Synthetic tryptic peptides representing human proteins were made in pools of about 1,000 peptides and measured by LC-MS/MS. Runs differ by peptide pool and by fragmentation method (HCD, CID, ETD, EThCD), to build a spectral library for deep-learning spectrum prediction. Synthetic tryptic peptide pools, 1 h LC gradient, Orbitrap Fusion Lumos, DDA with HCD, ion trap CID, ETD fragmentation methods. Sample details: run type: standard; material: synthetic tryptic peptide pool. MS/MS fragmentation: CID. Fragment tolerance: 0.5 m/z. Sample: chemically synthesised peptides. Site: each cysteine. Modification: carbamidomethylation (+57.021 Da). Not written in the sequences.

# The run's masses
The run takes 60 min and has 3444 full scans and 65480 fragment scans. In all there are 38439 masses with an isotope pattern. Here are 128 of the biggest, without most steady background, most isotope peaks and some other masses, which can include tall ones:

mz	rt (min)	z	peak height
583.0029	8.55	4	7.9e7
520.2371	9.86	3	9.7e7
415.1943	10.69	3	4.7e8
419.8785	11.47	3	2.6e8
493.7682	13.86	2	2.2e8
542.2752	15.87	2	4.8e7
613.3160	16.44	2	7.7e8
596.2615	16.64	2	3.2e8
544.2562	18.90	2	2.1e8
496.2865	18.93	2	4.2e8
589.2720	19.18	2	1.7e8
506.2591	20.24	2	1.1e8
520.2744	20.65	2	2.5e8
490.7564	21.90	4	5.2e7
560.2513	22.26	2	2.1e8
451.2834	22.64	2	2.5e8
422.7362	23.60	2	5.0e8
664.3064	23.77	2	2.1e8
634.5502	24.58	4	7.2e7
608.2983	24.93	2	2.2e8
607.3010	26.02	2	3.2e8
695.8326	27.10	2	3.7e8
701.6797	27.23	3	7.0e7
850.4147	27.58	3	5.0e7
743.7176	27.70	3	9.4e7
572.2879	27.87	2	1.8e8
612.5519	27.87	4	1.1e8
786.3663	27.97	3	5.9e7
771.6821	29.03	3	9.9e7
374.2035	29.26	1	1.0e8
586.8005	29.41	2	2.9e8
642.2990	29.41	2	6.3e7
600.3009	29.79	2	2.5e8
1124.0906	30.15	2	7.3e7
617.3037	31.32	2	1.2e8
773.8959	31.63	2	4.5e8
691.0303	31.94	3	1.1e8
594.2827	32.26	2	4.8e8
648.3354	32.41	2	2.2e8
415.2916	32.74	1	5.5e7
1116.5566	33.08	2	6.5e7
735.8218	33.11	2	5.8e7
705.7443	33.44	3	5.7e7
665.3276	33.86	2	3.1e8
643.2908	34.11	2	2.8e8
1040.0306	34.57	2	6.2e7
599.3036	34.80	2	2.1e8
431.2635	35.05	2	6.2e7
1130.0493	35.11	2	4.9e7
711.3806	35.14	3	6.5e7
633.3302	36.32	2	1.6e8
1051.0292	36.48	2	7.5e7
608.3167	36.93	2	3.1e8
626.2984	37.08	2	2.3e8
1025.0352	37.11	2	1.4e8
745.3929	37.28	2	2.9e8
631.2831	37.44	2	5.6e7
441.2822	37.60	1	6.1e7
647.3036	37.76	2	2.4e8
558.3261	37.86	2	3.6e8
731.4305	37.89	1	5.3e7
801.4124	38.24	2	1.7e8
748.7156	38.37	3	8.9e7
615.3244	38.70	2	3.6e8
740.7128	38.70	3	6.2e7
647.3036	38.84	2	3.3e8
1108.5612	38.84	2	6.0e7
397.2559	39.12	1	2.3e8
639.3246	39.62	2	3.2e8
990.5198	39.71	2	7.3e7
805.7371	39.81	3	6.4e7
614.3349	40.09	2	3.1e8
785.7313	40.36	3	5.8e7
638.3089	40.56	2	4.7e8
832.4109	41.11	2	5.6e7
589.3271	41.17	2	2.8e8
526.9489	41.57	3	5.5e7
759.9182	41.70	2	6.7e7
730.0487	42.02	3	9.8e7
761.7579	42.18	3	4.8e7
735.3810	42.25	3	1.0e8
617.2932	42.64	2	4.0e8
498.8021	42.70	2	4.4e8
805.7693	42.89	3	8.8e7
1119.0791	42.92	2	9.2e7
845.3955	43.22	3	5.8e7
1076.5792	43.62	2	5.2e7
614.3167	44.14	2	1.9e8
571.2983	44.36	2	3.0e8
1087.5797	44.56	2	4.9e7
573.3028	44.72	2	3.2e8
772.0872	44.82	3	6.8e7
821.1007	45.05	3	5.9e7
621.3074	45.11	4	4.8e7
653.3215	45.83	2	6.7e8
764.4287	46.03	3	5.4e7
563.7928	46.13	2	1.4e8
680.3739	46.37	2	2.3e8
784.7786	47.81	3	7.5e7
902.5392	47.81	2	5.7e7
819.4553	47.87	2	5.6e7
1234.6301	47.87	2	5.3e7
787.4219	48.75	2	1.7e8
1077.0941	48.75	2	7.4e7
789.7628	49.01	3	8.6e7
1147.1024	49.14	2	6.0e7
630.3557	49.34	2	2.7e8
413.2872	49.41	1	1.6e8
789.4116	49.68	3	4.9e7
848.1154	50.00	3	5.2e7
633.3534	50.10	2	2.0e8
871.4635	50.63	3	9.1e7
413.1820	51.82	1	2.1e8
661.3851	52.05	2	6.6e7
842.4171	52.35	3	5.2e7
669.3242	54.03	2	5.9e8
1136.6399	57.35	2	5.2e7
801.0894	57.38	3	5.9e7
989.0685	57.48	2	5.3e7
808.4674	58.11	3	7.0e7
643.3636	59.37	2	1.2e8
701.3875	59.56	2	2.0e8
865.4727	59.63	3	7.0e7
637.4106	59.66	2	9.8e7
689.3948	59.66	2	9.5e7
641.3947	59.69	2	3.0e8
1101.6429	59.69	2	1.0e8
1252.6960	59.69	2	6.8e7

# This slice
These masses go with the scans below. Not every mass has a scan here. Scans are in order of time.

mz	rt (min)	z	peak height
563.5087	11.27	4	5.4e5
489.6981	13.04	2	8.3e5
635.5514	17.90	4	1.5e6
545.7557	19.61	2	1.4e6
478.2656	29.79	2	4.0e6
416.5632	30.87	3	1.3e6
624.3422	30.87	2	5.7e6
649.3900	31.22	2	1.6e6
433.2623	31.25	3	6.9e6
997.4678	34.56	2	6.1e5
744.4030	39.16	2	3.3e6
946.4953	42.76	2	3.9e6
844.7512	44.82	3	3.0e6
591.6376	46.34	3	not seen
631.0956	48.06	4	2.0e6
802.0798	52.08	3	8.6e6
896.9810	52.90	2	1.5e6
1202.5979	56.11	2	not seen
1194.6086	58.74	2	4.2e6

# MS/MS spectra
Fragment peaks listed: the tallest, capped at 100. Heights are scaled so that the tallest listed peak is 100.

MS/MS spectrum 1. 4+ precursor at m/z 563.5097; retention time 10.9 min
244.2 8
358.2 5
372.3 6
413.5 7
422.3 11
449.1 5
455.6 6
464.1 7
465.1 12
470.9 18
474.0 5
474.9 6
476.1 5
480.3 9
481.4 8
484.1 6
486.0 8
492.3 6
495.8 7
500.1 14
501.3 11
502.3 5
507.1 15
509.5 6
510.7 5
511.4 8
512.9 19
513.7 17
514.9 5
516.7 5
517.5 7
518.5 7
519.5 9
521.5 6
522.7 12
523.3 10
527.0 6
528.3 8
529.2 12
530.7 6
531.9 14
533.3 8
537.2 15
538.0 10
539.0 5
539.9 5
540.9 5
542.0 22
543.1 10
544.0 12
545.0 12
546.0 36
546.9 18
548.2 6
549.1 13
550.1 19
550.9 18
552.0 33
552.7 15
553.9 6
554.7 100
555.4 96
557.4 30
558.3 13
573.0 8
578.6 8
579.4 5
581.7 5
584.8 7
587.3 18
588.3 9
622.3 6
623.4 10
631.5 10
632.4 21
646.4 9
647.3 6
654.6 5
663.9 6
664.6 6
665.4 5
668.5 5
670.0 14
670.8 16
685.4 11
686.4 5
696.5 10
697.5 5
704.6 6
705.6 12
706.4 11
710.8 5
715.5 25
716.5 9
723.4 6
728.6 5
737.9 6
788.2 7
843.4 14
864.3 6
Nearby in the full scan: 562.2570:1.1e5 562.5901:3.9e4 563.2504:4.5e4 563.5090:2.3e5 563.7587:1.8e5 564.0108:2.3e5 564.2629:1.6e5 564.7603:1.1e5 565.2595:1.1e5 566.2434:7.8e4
Annotation: none
Putative peptide: none found

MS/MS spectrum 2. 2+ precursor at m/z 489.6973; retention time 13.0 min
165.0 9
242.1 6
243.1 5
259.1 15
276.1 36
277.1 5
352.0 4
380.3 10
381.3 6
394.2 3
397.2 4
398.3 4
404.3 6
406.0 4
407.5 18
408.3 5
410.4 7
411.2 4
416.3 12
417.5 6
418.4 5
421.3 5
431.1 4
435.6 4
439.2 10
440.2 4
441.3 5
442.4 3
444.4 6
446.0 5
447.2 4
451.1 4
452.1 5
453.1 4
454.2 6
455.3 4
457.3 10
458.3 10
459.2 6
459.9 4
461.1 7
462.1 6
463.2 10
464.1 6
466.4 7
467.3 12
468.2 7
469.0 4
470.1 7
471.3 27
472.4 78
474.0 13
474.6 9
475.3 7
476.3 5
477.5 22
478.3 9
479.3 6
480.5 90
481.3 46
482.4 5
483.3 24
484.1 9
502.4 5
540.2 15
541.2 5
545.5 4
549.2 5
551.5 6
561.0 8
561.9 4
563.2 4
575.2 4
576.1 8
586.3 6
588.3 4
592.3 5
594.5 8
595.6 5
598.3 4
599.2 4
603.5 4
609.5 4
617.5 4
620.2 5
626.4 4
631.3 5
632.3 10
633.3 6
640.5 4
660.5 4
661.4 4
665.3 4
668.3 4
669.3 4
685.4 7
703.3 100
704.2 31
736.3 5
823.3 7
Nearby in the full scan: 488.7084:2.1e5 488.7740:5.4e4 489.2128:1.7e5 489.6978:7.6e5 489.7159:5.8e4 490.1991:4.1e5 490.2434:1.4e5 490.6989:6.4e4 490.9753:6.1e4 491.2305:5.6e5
Annotation:
243.1 y2 +SH
380.3 y3 +H
540.2 y4 +C
703.3 y5 +Y
416.3 y6^2 +Q
276.1 b2 +FQ
439.2 b3 +Y
736.3 b5 +CH
823.3 b6 +S
259.1 b2-NH3
421.3 b3-H2O
480.5 p-H2O^2
440.2 b3 13C
541.2 y4 13C
704.2 y5 13C
Putative peptide: FQYCHSH
How sure: near certain

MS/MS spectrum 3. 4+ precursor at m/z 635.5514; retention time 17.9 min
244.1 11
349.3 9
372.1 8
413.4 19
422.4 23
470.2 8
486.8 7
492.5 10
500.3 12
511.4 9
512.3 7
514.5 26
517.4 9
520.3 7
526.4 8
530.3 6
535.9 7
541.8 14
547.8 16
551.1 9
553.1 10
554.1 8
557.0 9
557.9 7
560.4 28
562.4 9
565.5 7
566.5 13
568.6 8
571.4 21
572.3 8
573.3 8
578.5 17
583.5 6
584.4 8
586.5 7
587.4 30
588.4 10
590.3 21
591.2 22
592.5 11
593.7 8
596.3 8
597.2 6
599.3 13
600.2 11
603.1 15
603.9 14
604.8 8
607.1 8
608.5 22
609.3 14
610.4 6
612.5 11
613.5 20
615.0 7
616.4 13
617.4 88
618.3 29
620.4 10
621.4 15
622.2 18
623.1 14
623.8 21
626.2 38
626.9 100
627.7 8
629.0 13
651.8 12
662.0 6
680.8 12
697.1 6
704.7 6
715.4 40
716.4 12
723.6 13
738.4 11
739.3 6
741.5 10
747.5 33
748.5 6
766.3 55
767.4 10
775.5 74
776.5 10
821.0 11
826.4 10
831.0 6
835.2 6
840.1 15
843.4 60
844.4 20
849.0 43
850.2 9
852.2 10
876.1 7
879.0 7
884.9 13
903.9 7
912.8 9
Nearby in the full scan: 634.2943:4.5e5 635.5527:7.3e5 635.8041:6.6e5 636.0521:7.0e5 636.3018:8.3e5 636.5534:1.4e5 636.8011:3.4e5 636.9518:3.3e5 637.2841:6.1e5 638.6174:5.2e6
Annotation:
623.8 y11^2
747.5 b6
903.9 b16^2
715.4 y6-NH3 or y13^2
748.5 b6 13C
Putative peptide: DLLM[Oxidation]EEDDMALANVVMQEAQ[Deamidated]KK via the M+1 peak
How sure: long shot
Alternatives: DLLM[Oxidation]EEDDMALANVVMQ[Deamidated]EAQKK via the M+1 peak [long shot]; DLLM[Oxidation]EEDDMALAN[Deamidated]VVMQEAQKK via the M+1 peak [long shot]

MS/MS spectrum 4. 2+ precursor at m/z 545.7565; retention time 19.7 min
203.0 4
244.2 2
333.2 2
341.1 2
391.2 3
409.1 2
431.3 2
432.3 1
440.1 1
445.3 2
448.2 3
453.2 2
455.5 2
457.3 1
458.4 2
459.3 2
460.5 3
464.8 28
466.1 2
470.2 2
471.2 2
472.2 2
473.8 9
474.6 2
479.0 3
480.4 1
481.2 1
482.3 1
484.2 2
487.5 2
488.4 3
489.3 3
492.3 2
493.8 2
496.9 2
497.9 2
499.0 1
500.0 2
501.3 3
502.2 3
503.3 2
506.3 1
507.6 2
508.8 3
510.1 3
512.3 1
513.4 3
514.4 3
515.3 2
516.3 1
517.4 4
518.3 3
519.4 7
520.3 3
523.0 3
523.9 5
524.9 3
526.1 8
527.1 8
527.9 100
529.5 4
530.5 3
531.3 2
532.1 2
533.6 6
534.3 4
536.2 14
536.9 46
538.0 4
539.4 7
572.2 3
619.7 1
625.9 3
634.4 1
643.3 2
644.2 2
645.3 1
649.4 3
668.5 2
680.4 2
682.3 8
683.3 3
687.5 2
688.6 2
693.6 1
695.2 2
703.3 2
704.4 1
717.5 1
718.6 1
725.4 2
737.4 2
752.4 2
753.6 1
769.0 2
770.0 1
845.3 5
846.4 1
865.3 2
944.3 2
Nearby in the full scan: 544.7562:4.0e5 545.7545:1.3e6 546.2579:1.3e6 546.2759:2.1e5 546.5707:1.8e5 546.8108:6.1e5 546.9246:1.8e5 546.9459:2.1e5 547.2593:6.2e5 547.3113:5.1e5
Annotation:
448.2 y4
519.4 y5 +A
682.3 y6 +Y
473.8 y8^2 +TY
572.2 b5
643.3 b6 +A
944.3 b9 +DSV
431.3 y4-NH3
501.3 y5-H2O
502.2 y5-NH3
464.8 y8-H2O^2
391.2 b4-H2O
536.9 p-H2O^2
520.3 y5 13C
683.3 y6 13C
Putative peptide: GSTYYADSVK
How sure: near certain

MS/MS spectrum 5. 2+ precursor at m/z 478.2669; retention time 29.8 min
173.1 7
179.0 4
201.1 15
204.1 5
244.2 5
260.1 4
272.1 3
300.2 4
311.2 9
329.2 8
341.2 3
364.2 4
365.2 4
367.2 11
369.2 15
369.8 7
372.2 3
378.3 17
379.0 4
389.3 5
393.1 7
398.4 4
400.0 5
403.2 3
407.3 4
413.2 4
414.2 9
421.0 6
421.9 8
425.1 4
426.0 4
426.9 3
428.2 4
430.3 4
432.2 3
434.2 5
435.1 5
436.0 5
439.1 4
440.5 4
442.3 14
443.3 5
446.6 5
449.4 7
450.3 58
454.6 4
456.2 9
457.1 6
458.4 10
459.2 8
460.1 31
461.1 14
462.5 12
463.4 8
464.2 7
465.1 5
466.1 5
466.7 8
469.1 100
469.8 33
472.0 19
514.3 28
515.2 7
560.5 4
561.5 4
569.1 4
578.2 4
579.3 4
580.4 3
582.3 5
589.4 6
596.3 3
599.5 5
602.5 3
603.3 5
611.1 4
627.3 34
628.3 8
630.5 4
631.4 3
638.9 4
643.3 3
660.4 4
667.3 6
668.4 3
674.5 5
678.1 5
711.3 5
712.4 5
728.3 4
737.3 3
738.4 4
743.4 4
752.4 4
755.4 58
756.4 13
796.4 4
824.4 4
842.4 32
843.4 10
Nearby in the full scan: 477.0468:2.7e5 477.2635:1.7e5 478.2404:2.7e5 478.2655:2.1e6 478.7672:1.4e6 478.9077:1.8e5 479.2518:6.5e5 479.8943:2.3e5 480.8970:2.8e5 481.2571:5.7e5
Annotation:
204.1 y2 +GK
367.2 y3 +Y
514.3 y4 +F
627.3 y5 +I
755.4 y6 +Q
378.3 y6^2
842.4 y7 +S
421.9 y7^2
201.1 b2 +IS
329.2 b3 +Q
442.3 b4 +I
589.4 b5 +F
752.4 b6 +Y
738.4 y6-NH3
824.4 y7-H2O
311.2 b3-H2O
173.1 a2
414.2 a4
469.1 p-H2O^2
443.3 b4 13C
515.2 y4 13C
628.3 y5 13C
756.4 y6 13C
843.4 y7 13C
Putative peptide: ISQIFYGK
How sure: near certain

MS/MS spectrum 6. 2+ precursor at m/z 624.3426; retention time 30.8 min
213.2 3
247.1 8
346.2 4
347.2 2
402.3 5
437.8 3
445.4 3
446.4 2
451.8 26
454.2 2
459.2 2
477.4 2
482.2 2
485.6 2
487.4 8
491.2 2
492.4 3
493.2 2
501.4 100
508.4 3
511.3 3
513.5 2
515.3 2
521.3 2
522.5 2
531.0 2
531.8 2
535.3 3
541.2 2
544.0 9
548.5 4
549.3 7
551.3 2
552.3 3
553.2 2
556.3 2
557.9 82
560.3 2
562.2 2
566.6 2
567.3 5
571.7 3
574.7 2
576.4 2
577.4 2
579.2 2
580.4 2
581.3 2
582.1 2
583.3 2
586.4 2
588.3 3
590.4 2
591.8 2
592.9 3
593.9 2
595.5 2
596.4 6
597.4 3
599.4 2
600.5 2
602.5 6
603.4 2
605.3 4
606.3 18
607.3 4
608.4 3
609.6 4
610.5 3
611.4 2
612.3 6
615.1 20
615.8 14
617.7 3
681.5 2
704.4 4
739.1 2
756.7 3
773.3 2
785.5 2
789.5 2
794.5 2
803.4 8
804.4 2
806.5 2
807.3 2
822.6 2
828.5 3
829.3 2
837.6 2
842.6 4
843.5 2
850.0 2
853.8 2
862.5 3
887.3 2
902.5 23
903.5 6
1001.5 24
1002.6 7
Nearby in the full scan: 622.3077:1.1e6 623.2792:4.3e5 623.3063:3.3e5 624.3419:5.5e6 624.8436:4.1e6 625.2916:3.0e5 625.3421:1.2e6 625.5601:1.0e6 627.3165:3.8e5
Annotation:
247.1 y2 +LD
346.2 y3 +V
445.4 y4 +V
552.3 y10^2
567.3 b6
704.4 b7 +H
803.4 b8 +V
902.5 b9 +V
451.8 b9^2
1001.5 b10 +V
501.4 b10^2
557.9 b11^2 +L
549.3 b6-H2O
615.1 p-H2O^2
804.4 b8 13C
903.5 b9 13C
Putative peptide: SGTAHIHVVVLD
How sure: near certain

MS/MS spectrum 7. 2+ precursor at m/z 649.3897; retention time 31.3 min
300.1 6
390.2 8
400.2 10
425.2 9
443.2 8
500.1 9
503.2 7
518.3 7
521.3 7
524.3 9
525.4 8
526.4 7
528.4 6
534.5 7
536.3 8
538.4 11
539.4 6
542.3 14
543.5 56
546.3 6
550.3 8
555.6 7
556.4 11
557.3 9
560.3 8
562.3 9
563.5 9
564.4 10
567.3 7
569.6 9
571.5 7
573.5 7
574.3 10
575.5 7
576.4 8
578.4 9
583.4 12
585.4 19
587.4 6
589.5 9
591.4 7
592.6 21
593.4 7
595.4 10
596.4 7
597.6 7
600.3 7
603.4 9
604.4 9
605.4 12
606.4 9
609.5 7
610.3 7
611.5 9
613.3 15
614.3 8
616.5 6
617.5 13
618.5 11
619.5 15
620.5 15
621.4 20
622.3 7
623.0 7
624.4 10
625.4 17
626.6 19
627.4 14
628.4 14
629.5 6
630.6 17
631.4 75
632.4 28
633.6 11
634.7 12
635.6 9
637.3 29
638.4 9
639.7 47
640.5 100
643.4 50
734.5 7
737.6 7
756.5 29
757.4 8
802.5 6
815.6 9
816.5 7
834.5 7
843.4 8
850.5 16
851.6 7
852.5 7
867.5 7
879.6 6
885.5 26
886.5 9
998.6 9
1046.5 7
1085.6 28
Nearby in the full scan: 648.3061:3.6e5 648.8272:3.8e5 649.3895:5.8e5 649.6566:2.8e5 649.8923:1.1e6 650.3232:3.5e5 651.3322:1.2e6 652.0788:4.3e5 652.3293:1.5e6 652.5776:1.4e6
Annotation:
546.3 y5
643.4 y6 +P
756.5 y7 +I
885.5 y8 +E
443.2 y8^2
998.6 y9 +L
500.1 y9^2
1085.6 y10 +S
543.5 y10^2
300.1 b3 +LVS
542.3 b5 +LE
528.4 y5-H2O
625.4 y6-H2O
867.5 y8-H2O
524.3 b5-H2O
637.3 b6-H2O
734.5 b7-H2O
640.5 p-H2O^2
638.4 b6-H2O 13C
757.4 y7 13C
886.5 y8 13C
Putative peptide: LVSLEIPSSKPK
How sure: near certain

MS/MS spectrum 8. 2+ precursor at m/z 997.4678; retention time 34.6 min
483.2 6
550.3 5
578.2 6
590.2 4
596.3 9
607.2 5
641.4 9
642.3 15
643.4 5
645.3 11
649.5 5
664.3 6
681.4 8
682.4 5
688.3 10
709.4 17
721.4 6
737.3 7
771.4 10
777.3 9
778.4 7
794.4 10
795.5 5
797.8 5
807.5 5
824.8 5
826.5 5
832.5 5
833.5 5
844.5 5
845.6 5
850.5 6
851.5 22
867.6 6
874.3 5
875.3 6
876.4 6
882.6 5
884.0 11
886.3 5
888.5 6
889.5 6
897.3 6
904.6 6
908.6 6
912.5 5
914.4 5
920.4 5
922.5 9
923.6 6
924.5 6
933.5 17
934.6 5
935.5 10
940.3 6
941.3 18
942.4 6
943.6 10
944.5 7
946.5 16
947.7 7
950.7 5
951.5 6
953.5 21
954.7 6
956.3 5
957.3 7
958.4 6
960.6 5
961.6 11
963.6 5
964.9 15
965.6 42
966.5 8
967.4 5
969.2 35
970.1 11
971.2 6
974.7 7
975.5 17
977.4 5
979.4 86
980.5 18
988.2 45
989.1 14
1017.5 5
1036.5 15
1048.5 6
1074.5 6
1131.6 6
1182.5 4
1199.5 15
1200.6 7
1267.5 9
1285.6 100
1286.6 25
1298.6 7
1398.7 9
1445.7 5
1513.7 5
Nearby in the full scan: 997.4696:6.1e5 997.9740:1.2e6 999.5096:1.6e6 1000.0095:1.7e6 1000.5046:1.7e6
Annotation:
721.4 y6
946.5 y9 +GPA
1017.5 y10 +A
1074.5 y11 +G
1131.6 y12 +G
1285.6 y14 +PG
1398.7 y15 +L
1513.7 y16 +D
941.3 y19^2 +M[Oxidation]GY
596.3 b5
709.4 b6 +L
920.4 b9 +PGG
977.4 b10 +G
1048.5 b11 +A
578.2 b5-H2O
681.4 a6
988.2 p-H2O^2
947.7 y9 13C
1286.6 y14 13C
Putative peptide: IM[Oxidation]GYDLPGGGAGPATEACLK
How sure: near certain

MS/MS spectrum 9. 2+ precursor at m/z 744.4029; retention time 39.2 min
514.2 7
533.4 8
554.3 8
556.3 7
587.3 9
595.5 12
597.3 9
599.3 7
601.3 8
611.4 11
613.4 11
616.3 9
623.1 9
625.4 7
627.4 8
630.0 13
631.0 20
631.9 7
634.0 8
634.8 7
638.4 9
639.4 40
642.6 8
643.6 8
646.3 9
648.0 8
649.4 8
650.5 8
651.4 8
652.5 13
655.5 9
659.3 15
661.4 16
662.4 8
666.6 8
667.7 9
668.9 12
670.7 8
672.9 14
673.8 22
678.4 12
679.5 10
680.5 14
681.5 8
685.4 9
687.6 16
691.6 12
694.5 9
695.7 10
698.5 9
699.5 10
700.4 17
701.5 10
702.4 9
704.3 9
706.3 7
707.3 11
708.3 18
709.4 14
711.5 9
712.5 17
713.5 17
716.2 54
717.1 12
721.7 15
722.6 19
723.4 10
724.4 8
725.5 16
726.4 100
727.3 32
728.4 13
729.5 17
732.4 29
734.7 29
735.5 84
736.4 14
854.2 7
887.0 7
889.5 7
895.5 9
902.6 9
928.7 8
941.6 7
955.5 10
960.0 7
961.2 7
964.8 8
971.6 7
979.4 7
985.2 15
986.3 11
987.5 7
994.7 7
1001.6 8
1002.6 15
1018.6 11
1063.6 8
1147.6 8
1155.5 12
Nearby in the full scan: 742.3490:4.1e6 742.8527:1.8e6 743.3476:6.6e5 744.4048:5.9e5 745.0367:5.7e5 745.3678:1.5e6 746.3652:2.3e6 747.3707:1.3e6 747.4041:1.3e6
Annotation:
533.4 y5
661.4 y6 +Q
889.5 y8 +DL
1018.6 y9 +E
1147.6 y10 +E
716.2 y13^2 +LVA
599.3 b6
955.5 b9 +DLQ
1155.5 b11 +SL
735.5 p-H2O^2
662.4 y6 13C
Putative peptide: GLVAEEDLQSLSVK
How sure: near certain

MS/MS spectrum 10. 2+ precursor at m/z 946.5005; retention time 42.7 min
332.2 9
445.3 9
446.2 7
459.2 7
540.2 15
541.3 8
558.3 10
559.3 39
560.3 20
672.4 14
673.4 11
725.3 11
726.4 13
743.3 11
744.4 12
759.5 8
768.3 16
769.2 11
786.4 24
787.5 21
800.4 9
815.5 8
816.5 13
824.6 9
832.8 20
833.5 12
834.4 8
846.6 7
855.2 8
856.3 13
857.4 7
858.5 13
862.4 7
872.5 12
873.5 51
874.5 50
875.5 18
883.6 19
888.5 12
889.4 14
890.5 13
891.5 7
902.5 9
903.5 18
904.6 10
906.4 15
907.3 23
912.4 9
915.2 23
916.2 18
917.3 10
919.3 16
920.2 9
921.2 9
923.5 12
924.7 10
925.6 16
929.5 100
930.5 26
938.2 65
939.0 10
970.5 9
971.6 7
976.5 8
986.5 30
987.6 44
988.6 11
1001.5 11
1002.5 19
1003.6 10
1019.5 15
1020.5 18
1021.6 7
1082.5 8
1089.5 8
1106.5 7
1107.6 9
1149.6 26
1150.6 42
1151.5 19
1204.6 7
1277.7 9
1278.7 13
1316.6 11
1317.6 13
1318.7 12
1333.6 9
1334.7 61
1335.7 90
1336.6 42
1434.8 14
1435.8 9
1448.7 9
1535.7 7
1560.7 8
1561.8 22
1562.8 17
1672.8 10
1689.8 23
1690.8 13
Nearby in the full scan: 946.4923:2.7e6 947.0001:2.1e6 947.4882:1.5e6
Annotation:
332.2 y3 +QGK
445.3 y4 +L
559.3 y5 +N
672.4 y6 +I
786.4 y7 +N
873.5 y8 +S
986.5 y9 +L
1149.6 y10 +Y
1277.7 y11 +Q
1334.7 y12 +G
459.2 b4
558.3 b5 +V
743.3 b7 +GQ
906.4 b8 +Y
1019.5 b9 +L
1106.5 b10 +S
1333.6 b12 +NI
1560.7 b14 +NL
540.2 b5-H2O
725.3 b7-H2O
726.4 b7-NH3
889.4 b8-NH3
1001.5 b9-H2O
1002.5 b9-NH3
1089.5 b10-NH3
1316.6 b12-NH3
1003.6 b9-NH3 13C
Putative peptide: VEETVGQYLSNINLQGK
How sure: very likely

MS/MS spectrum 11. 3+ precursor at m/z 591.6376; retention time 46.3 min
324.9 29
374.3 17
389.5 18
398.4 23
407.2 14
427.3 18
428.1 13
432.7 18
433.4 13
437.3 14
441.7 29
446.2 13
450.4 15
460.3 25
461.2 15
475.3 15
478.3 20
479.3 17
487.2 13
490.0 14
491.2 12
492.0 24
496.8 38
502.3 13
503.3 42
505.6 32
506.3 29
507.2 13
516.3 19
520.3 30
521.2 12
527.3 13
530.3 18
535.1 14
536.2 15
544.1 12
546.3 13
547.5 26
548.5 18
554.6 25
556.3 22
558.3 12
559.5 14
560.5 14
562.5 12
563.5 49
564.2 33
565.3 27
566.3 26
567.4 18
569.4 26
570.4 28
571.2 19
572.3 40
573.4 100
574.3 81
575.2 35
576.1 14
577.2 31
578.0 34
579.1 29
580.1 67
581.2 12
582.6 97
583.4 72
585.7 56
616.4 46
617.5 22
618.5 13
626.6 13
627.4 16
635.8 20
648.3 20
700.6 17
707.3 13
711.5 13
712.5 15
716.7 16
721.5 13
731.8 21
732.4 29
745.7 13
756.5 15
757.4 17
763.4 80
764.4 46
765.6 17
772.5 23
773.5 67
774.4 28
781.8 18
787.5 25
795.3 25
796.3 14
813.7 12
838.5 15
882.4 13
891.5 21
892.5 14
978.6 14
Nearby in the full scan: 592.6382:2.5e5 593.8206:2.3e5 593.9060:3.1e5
Annotation:
374.3 y3 +NLK
503.3 y4 +E
616.4 y5 +L
763.4 y6 +F
891.5 y7 +Q
978.6 y8 +S
490.0 y8^2
563.5 y9^2 +F
838.5 y14^2
407.2 b4
520.3 b5 +L
648.3 b6 +Q
795.3 b7 +F
398.4 b7^2
882.4 b8 +S
441.7 b8^2
505.6 b9^2 +Q
635.8 b11^2 +FL
700.6 b12^2 +E
757.4 b13^2 +N
585.7 p-H2O^3
521.2 b5 13C
617.5 y5 13C
764.4 y6 13C
796.3 b7 13C
892.5 y7 13C
Putative peptide: PDGHLQFSQFLENLK
How sure: near certain

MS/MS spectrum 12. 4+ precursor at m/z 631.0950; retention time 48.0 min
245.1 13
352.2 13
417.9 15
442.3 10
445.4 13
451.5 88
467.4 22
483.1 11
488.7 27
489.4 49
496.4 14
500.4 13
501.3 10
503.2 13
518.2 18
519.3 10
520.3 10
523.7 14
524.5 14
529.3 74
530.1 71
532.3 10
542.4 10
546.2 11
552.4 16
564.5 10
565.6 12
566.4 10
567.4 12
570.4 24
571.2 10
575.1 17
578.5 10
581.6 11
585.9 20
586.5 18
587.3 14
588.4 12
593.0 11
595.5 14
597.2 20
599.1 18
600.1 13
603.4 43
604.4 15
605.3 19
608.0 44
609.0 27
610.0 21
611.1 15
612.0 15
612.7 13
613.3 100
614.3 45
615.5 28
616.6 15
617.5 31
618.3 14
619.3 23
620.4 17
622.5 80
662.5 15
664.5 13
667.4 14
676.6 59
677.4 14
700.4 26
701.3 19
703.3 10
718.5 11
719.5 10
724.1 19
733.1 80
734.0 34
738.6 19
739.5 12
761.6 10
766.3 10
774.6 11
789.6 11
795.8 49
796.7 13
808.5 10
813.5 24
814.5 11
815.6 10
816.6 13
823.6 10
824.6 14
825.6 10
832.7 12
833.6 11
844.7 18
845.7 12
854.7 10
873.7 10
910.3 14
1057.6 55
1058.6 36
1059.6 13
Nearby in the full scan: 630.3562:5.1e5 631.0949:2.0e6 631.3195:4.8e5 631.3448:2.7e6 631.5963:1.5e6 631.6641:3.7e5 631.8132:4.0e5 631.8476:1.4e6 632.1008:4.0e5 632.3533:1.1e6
Annotation:
613.3 y5
700.4 y6 +S
813.5 y7 +L
1057.6 y9 +PF
529.3 y9^2
738.6 y13^2
844.7 y15^2 +VL
910.3 y16^2 +M
795.8 y21^3
703.3 b6
417.9 b7^2 +M
467.4 b8^2 +V
608.0 b11^2 +LPA
676.6 b12^2 +H
451.5 b12^3
733.1 b13^2 +L
614.3 y5 13C
814.5 y7 13C
1058.6 y9 13C
Putative peptide: HPM[Oxidation]ALHMVLPAHLPFLSPEVLR
How sure: very likely

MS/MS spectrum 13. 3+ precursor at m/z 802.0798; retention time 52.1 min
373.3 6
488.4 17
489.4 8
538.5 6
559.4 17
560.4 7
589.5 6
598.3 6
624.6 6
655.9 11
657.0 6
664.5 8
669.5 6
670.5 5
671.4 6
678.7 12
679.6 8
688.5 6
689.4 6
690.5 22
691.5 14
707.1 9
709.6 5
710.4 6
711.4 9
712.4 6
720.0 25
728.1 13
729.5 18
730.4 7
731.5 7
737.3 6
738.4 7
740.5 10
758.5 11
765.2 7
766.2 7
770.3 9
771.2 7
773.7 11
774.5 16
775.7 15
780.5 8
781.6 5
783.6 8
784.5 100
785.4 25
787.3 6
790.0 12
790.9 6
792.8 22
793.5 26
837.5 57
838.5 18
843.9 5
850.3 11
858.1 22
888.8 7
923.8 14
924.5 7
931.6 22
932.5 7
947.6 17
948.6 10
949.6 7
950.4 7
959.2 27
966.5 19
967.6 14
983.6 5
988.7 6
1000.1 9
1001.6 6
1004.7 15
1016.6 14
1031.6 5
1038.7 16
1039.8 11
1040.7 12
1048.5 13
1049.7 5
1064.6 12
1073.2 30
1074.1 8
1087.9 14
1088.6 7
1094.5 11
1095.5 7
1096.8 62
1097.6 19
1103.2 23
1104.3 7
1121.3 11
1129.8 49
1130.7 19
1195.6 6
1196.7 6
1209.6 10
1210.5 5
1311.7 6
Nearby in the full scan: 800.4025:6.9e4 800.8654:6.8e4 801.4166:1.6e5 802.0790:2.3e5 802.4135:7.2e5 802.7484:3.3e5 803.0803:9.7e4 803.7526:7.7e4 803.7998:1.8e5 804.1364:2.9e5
Annotation:
373.3 y3 +LIK
488.4 y4 +D
559.4 y5 +A
690.5 y6 +M
837.5 y7 +F
966.5 y8 +E
1094.5 y9 +Q
1209.6 y10 +D
729.5 y12^2 +TF
1004.7 y17^2
1096.8 y19^2 +IA
947.6 b9
1048.5 b10 +T
1195.6 b11 +F
655.9 b12^2 +D
720.0 b13^2 +Q
784.5 b14^2 +E
858.1 b15^2 +F
923.8 b16^2 +M
959.2 b17^2 +A
1016.6 b18^2 +D
1073.2 b19^2 +L
1129.8 b20^2 +I
688.5 b7-NH3
560.4 y5 13C
838.5 y7 13C
967.6 y8 13C
1049.7 b10 13C
1095.5 y9 13C
1210.5 y10 13C
Putative peptide: IVIAGNHELTFDQEFMADLIK
How sure: near certain

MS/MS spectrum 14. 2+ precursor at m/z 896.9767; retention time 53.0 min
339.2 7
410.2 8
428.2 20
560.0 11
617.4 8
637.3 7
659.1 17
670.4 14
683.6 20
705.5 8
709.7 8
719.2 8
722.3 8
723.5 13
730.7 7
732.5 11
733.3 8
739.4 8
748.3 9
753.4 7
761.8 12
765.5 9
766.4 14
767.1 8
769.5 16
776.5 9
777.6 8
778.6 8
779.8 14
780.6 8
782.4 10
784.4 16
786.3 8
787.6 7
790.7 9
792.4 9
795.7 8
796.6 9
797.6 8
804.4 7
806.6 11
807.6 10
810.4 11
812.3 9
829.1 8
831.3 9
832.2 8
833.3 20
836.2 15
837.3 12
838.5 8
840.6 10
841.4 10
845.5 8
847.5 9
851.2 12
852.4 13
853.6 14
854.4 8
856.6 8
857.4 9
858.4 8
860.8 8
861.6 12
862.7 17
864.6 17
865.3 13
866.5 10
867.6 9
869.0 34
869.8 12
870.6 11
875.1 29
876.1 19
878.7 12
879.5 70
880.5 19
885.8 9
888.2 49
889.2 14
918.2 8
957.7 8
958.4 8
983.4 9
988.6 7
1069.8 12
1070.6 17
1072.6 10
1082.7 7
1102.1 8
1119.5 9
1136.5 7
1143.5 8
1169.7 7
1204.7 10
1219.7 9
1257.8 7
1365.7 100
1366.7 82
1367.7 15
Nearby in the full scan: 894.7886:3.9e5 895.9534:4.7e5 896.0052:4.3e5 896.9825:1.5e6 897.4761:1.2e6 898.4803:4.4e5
Annotation:
983.4 y8
1070.6 y9 +S
1169.7 y10 +V
1365.7 y12 +PV
683.6 y12^2
428.2 b5
723.5 b8 +PVV
810.4 b9 +S
957.7 b10 +F
1257.8 b13 +GEN
410.2 b5-H2O
705.5 b8-H2O
792.4 b9-H2O
888.2 p-H2O^2
1366.7 y12 13C
Putative peptide: GASLVPVVSFGENELFK
How sure: near certain

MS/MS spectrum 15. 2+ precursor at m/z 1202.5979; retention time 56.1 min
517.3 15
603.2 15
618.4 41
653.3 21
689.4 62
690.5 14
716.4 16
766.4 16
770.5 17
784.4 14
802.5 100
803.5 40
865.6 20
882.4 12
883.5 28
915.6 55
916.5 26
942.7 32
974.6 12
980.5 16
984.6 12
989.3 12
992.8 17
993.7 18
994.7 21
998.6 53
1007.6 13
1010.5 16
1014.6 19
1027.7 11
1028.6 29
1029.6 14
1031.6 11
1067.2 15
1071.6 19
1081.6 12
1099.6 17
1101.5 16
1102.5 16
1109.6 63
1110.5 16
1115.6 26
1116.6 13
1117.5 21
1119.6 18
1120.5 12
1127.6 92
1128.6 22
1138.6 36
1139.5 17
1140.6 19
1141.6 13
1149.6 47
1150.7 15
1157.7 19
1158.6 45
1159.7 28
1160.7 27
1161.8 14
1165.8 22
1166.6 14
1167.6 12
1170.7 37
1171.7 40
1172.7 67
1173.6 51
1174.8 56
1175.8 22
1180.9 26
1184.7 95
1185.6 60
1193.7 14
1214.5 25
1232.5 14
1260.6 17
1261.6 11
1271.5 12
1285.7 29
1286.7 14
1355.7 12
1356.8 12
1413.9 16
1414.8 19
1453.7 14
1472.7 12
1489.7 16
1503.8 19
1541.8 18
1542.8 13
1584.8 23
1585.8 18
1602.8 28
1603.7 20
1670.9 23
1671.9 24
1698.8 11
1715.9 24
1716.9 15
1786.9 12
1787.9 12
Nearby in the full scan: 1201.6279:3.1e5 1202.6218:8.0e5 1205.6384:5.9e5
Annotation:
517.3 y4
618.4 y5 +T
689.4 y6 +A
802.5 y7 +L
915.6 y8 +I
1028.6 y9 +L
1115.6 y10 +S
1172.7 y11 +G
1285.7 y12 +L
1413.9 y13 +Q
1541.8 y14 +Q
1670.9 y15 +E
1119.6 b9
1232.5 b10 +L
1489.7 b13 +GSL
1602.8 b14 +I
1715.9 b15 +L
1786.9 b16 +A
784.4 y7-H2O
603.2 b5-H2O
716.4 b6-H2O
1101.5 b9-H2O
1102.5 b9-NH3
1214.5 b10-H2O
1271.5 b11-H2O
1472.7 b13-NH3
1584.8 b14-H2O
1698.8 b15-NH3
1193.7 p-H2O^2
690.5 y6 13C
803.5 y7 13C
916.5 y8 13C
1029.6 y9 13C
1116.6 y10 13C
1120.5 b9 13C
1173.6 y11 13C
1286.7 y12 13C
1542.8 y14 13C
1603.7 b14 13C
1671.9 y15 13C
1716.9 b15 13C
1787.9 b16 13C
Putative peptide: EM[Oxidation]TQDIEQQLGSLILATDINR
How sure: very likely

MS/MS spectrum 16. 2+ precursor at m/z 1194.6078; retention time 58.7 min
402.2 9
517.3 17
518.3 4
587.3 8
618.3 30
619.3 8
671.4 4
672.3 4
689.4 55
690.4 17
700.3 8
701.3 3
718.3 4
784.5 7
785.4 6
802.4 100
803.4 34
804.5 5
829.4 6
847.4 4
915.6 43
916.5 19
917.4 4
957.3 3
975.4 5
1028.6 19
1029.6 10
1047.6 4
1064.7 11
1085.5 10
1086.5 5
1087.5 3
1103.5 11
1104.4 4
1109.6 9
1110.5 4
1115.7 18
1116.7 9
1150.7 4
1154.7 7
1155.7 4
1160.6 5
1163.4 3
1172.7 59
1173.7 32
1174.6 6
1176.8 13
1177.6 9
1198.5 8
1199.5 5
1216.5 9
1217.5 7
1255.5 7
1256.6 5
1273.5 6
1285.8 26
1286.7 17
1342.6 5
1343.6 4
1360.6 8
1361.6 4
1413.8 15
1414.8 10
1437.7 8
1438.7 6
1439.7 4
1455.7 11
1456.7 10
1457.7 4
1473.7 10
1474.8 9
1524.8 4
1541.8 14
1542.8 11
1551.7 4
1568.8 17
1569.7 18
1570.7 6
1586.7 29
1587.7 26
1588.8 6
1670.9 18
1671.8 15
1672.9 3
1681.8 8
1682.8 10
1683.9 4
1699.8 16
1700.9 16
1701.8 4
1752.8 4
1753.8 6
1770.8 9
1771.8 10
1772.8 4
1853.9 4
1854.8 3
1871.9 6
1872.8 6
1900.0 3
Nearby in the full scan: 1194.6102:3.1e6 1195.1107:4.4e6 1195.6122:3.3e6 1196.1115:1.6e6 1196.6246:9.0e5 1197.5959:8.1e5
Against scan 15, this peptide measures about 15.98 Da lighter. Recurring here: scan 15's y8, y9, y10, y11, y12, y13, y14 and y15. Moved by the same mass: scan 15's b9 to 1103.5, b10 to 1216.5, b13 to 1473.7, b14 to 1586.7, b15 to 1699.8.
Annotation:
402.2 y3 +INR
517.3 y4 +D
618.3 y5 +T
689.4 y6 +A
802.4 y7 +L
915.6 y8 +I
1028.6 y9 +L
1115.7 y10 +S
1172.7 y11 +G
1285.8 y12 +L
1413.8 y13 +Q
1541.8 y14 +Q
1670.9 y15 +E
1064.7 y19^2
718.3 b6
847.4 b7 +E
975.4 b8 +Q
1103.5 b9 +Q
1216.5 b10 +L
1273.5 b11 +G
1360.6 b12 +S
1473.7 b13 +L
1586.7 b14 +I
1699.8 b15 +L
1770.8 b16 +A
1871.9 b17 +T
671.4 y6-H2O
672.3 y6-NH3
784.5 y7-H2O
1154.7 y11-H2O
1524.8 y14-NH3
587.3 b5-H2O
700.3 b6-H2O
829.4 b7-H2O
957.3 b8-H2O
1085.5 b9-H2O
1198.5 b10-H2O
1255.5 b11-H2O
1342.6 b12-H2O
1455.7 b13-H2O
1568.8 b14-H2O
1569.7 b14-NH3
1681.8 b15-H2O
1682.8 b15-NH3
1752.8 b16-H2O
1753.8 b16-NH3
1853.9 b17-H2O
518.3 y4 13C
619.3 y5 13C
690.4 y6 13C
803.4 y7 13C
916.5 y8 13C
1029.6 y9 13C
1104.4 b9 13C
1116.7 y10 13C
1173.7 y11 13C
1217.5 b10 13C
1286.7 y12 13C
1361.6 b12 13C
1414.8 y13 13C
1474.8 b13 13C
1542.8 y14 13C
1570.7 b14-NH3 13C
1587.7 b14 13C
1671.8 y15 13C
1683.9 b15-NH3 13C
1700.9 b15 13C
1771.8 b16 13C
1872.8 b17 13C
Putative peptide: EMTQDIEQQLGSLILATDINR
How sure: near certain

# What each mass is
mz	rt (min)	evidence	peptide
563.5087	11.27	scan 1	unassigned
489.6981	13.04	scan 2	FQYCHSH
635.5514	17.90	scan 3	DLLM[Oxidation]EEDDMALANVVMQEAQ[Deamidated]KK via the M+1 peak (only a guess)
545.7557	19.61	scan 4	GSTYYADSVK
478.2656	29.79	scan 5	ISQIFYGK
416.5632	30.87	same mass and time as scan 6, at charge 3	SGTAHIHVVVLD
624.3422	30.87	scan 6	SGTAHIHVVVLD
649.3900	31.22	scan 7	LVSLEIPSSKPK
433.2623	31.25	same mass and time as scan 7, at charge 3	LVSLEIPSSKPK
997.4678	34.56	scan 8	IM[Oxidation]GYDLPGGGAGPATEACLK
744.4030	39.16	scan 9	GLVAEEDLQSLSVK
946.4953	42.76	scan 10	VEETVGQYLSNINLQGK
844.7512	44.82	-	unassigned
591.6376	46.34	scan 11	PDGHLQFSQFLENLK
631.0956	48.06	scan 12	HPM[Oxidation]ALHMVLPAHLPFLSPEVLR
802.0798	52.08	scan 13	IVIAGNHELTFDQEFMADLIK
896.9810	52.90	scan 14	GASLVPVVSFGENELFK
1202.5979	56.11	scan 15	EM[Oxidation]TQDIEQQLGSLILATDINR
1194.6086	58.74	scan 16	EMTQDIEQQLGSLILATDINR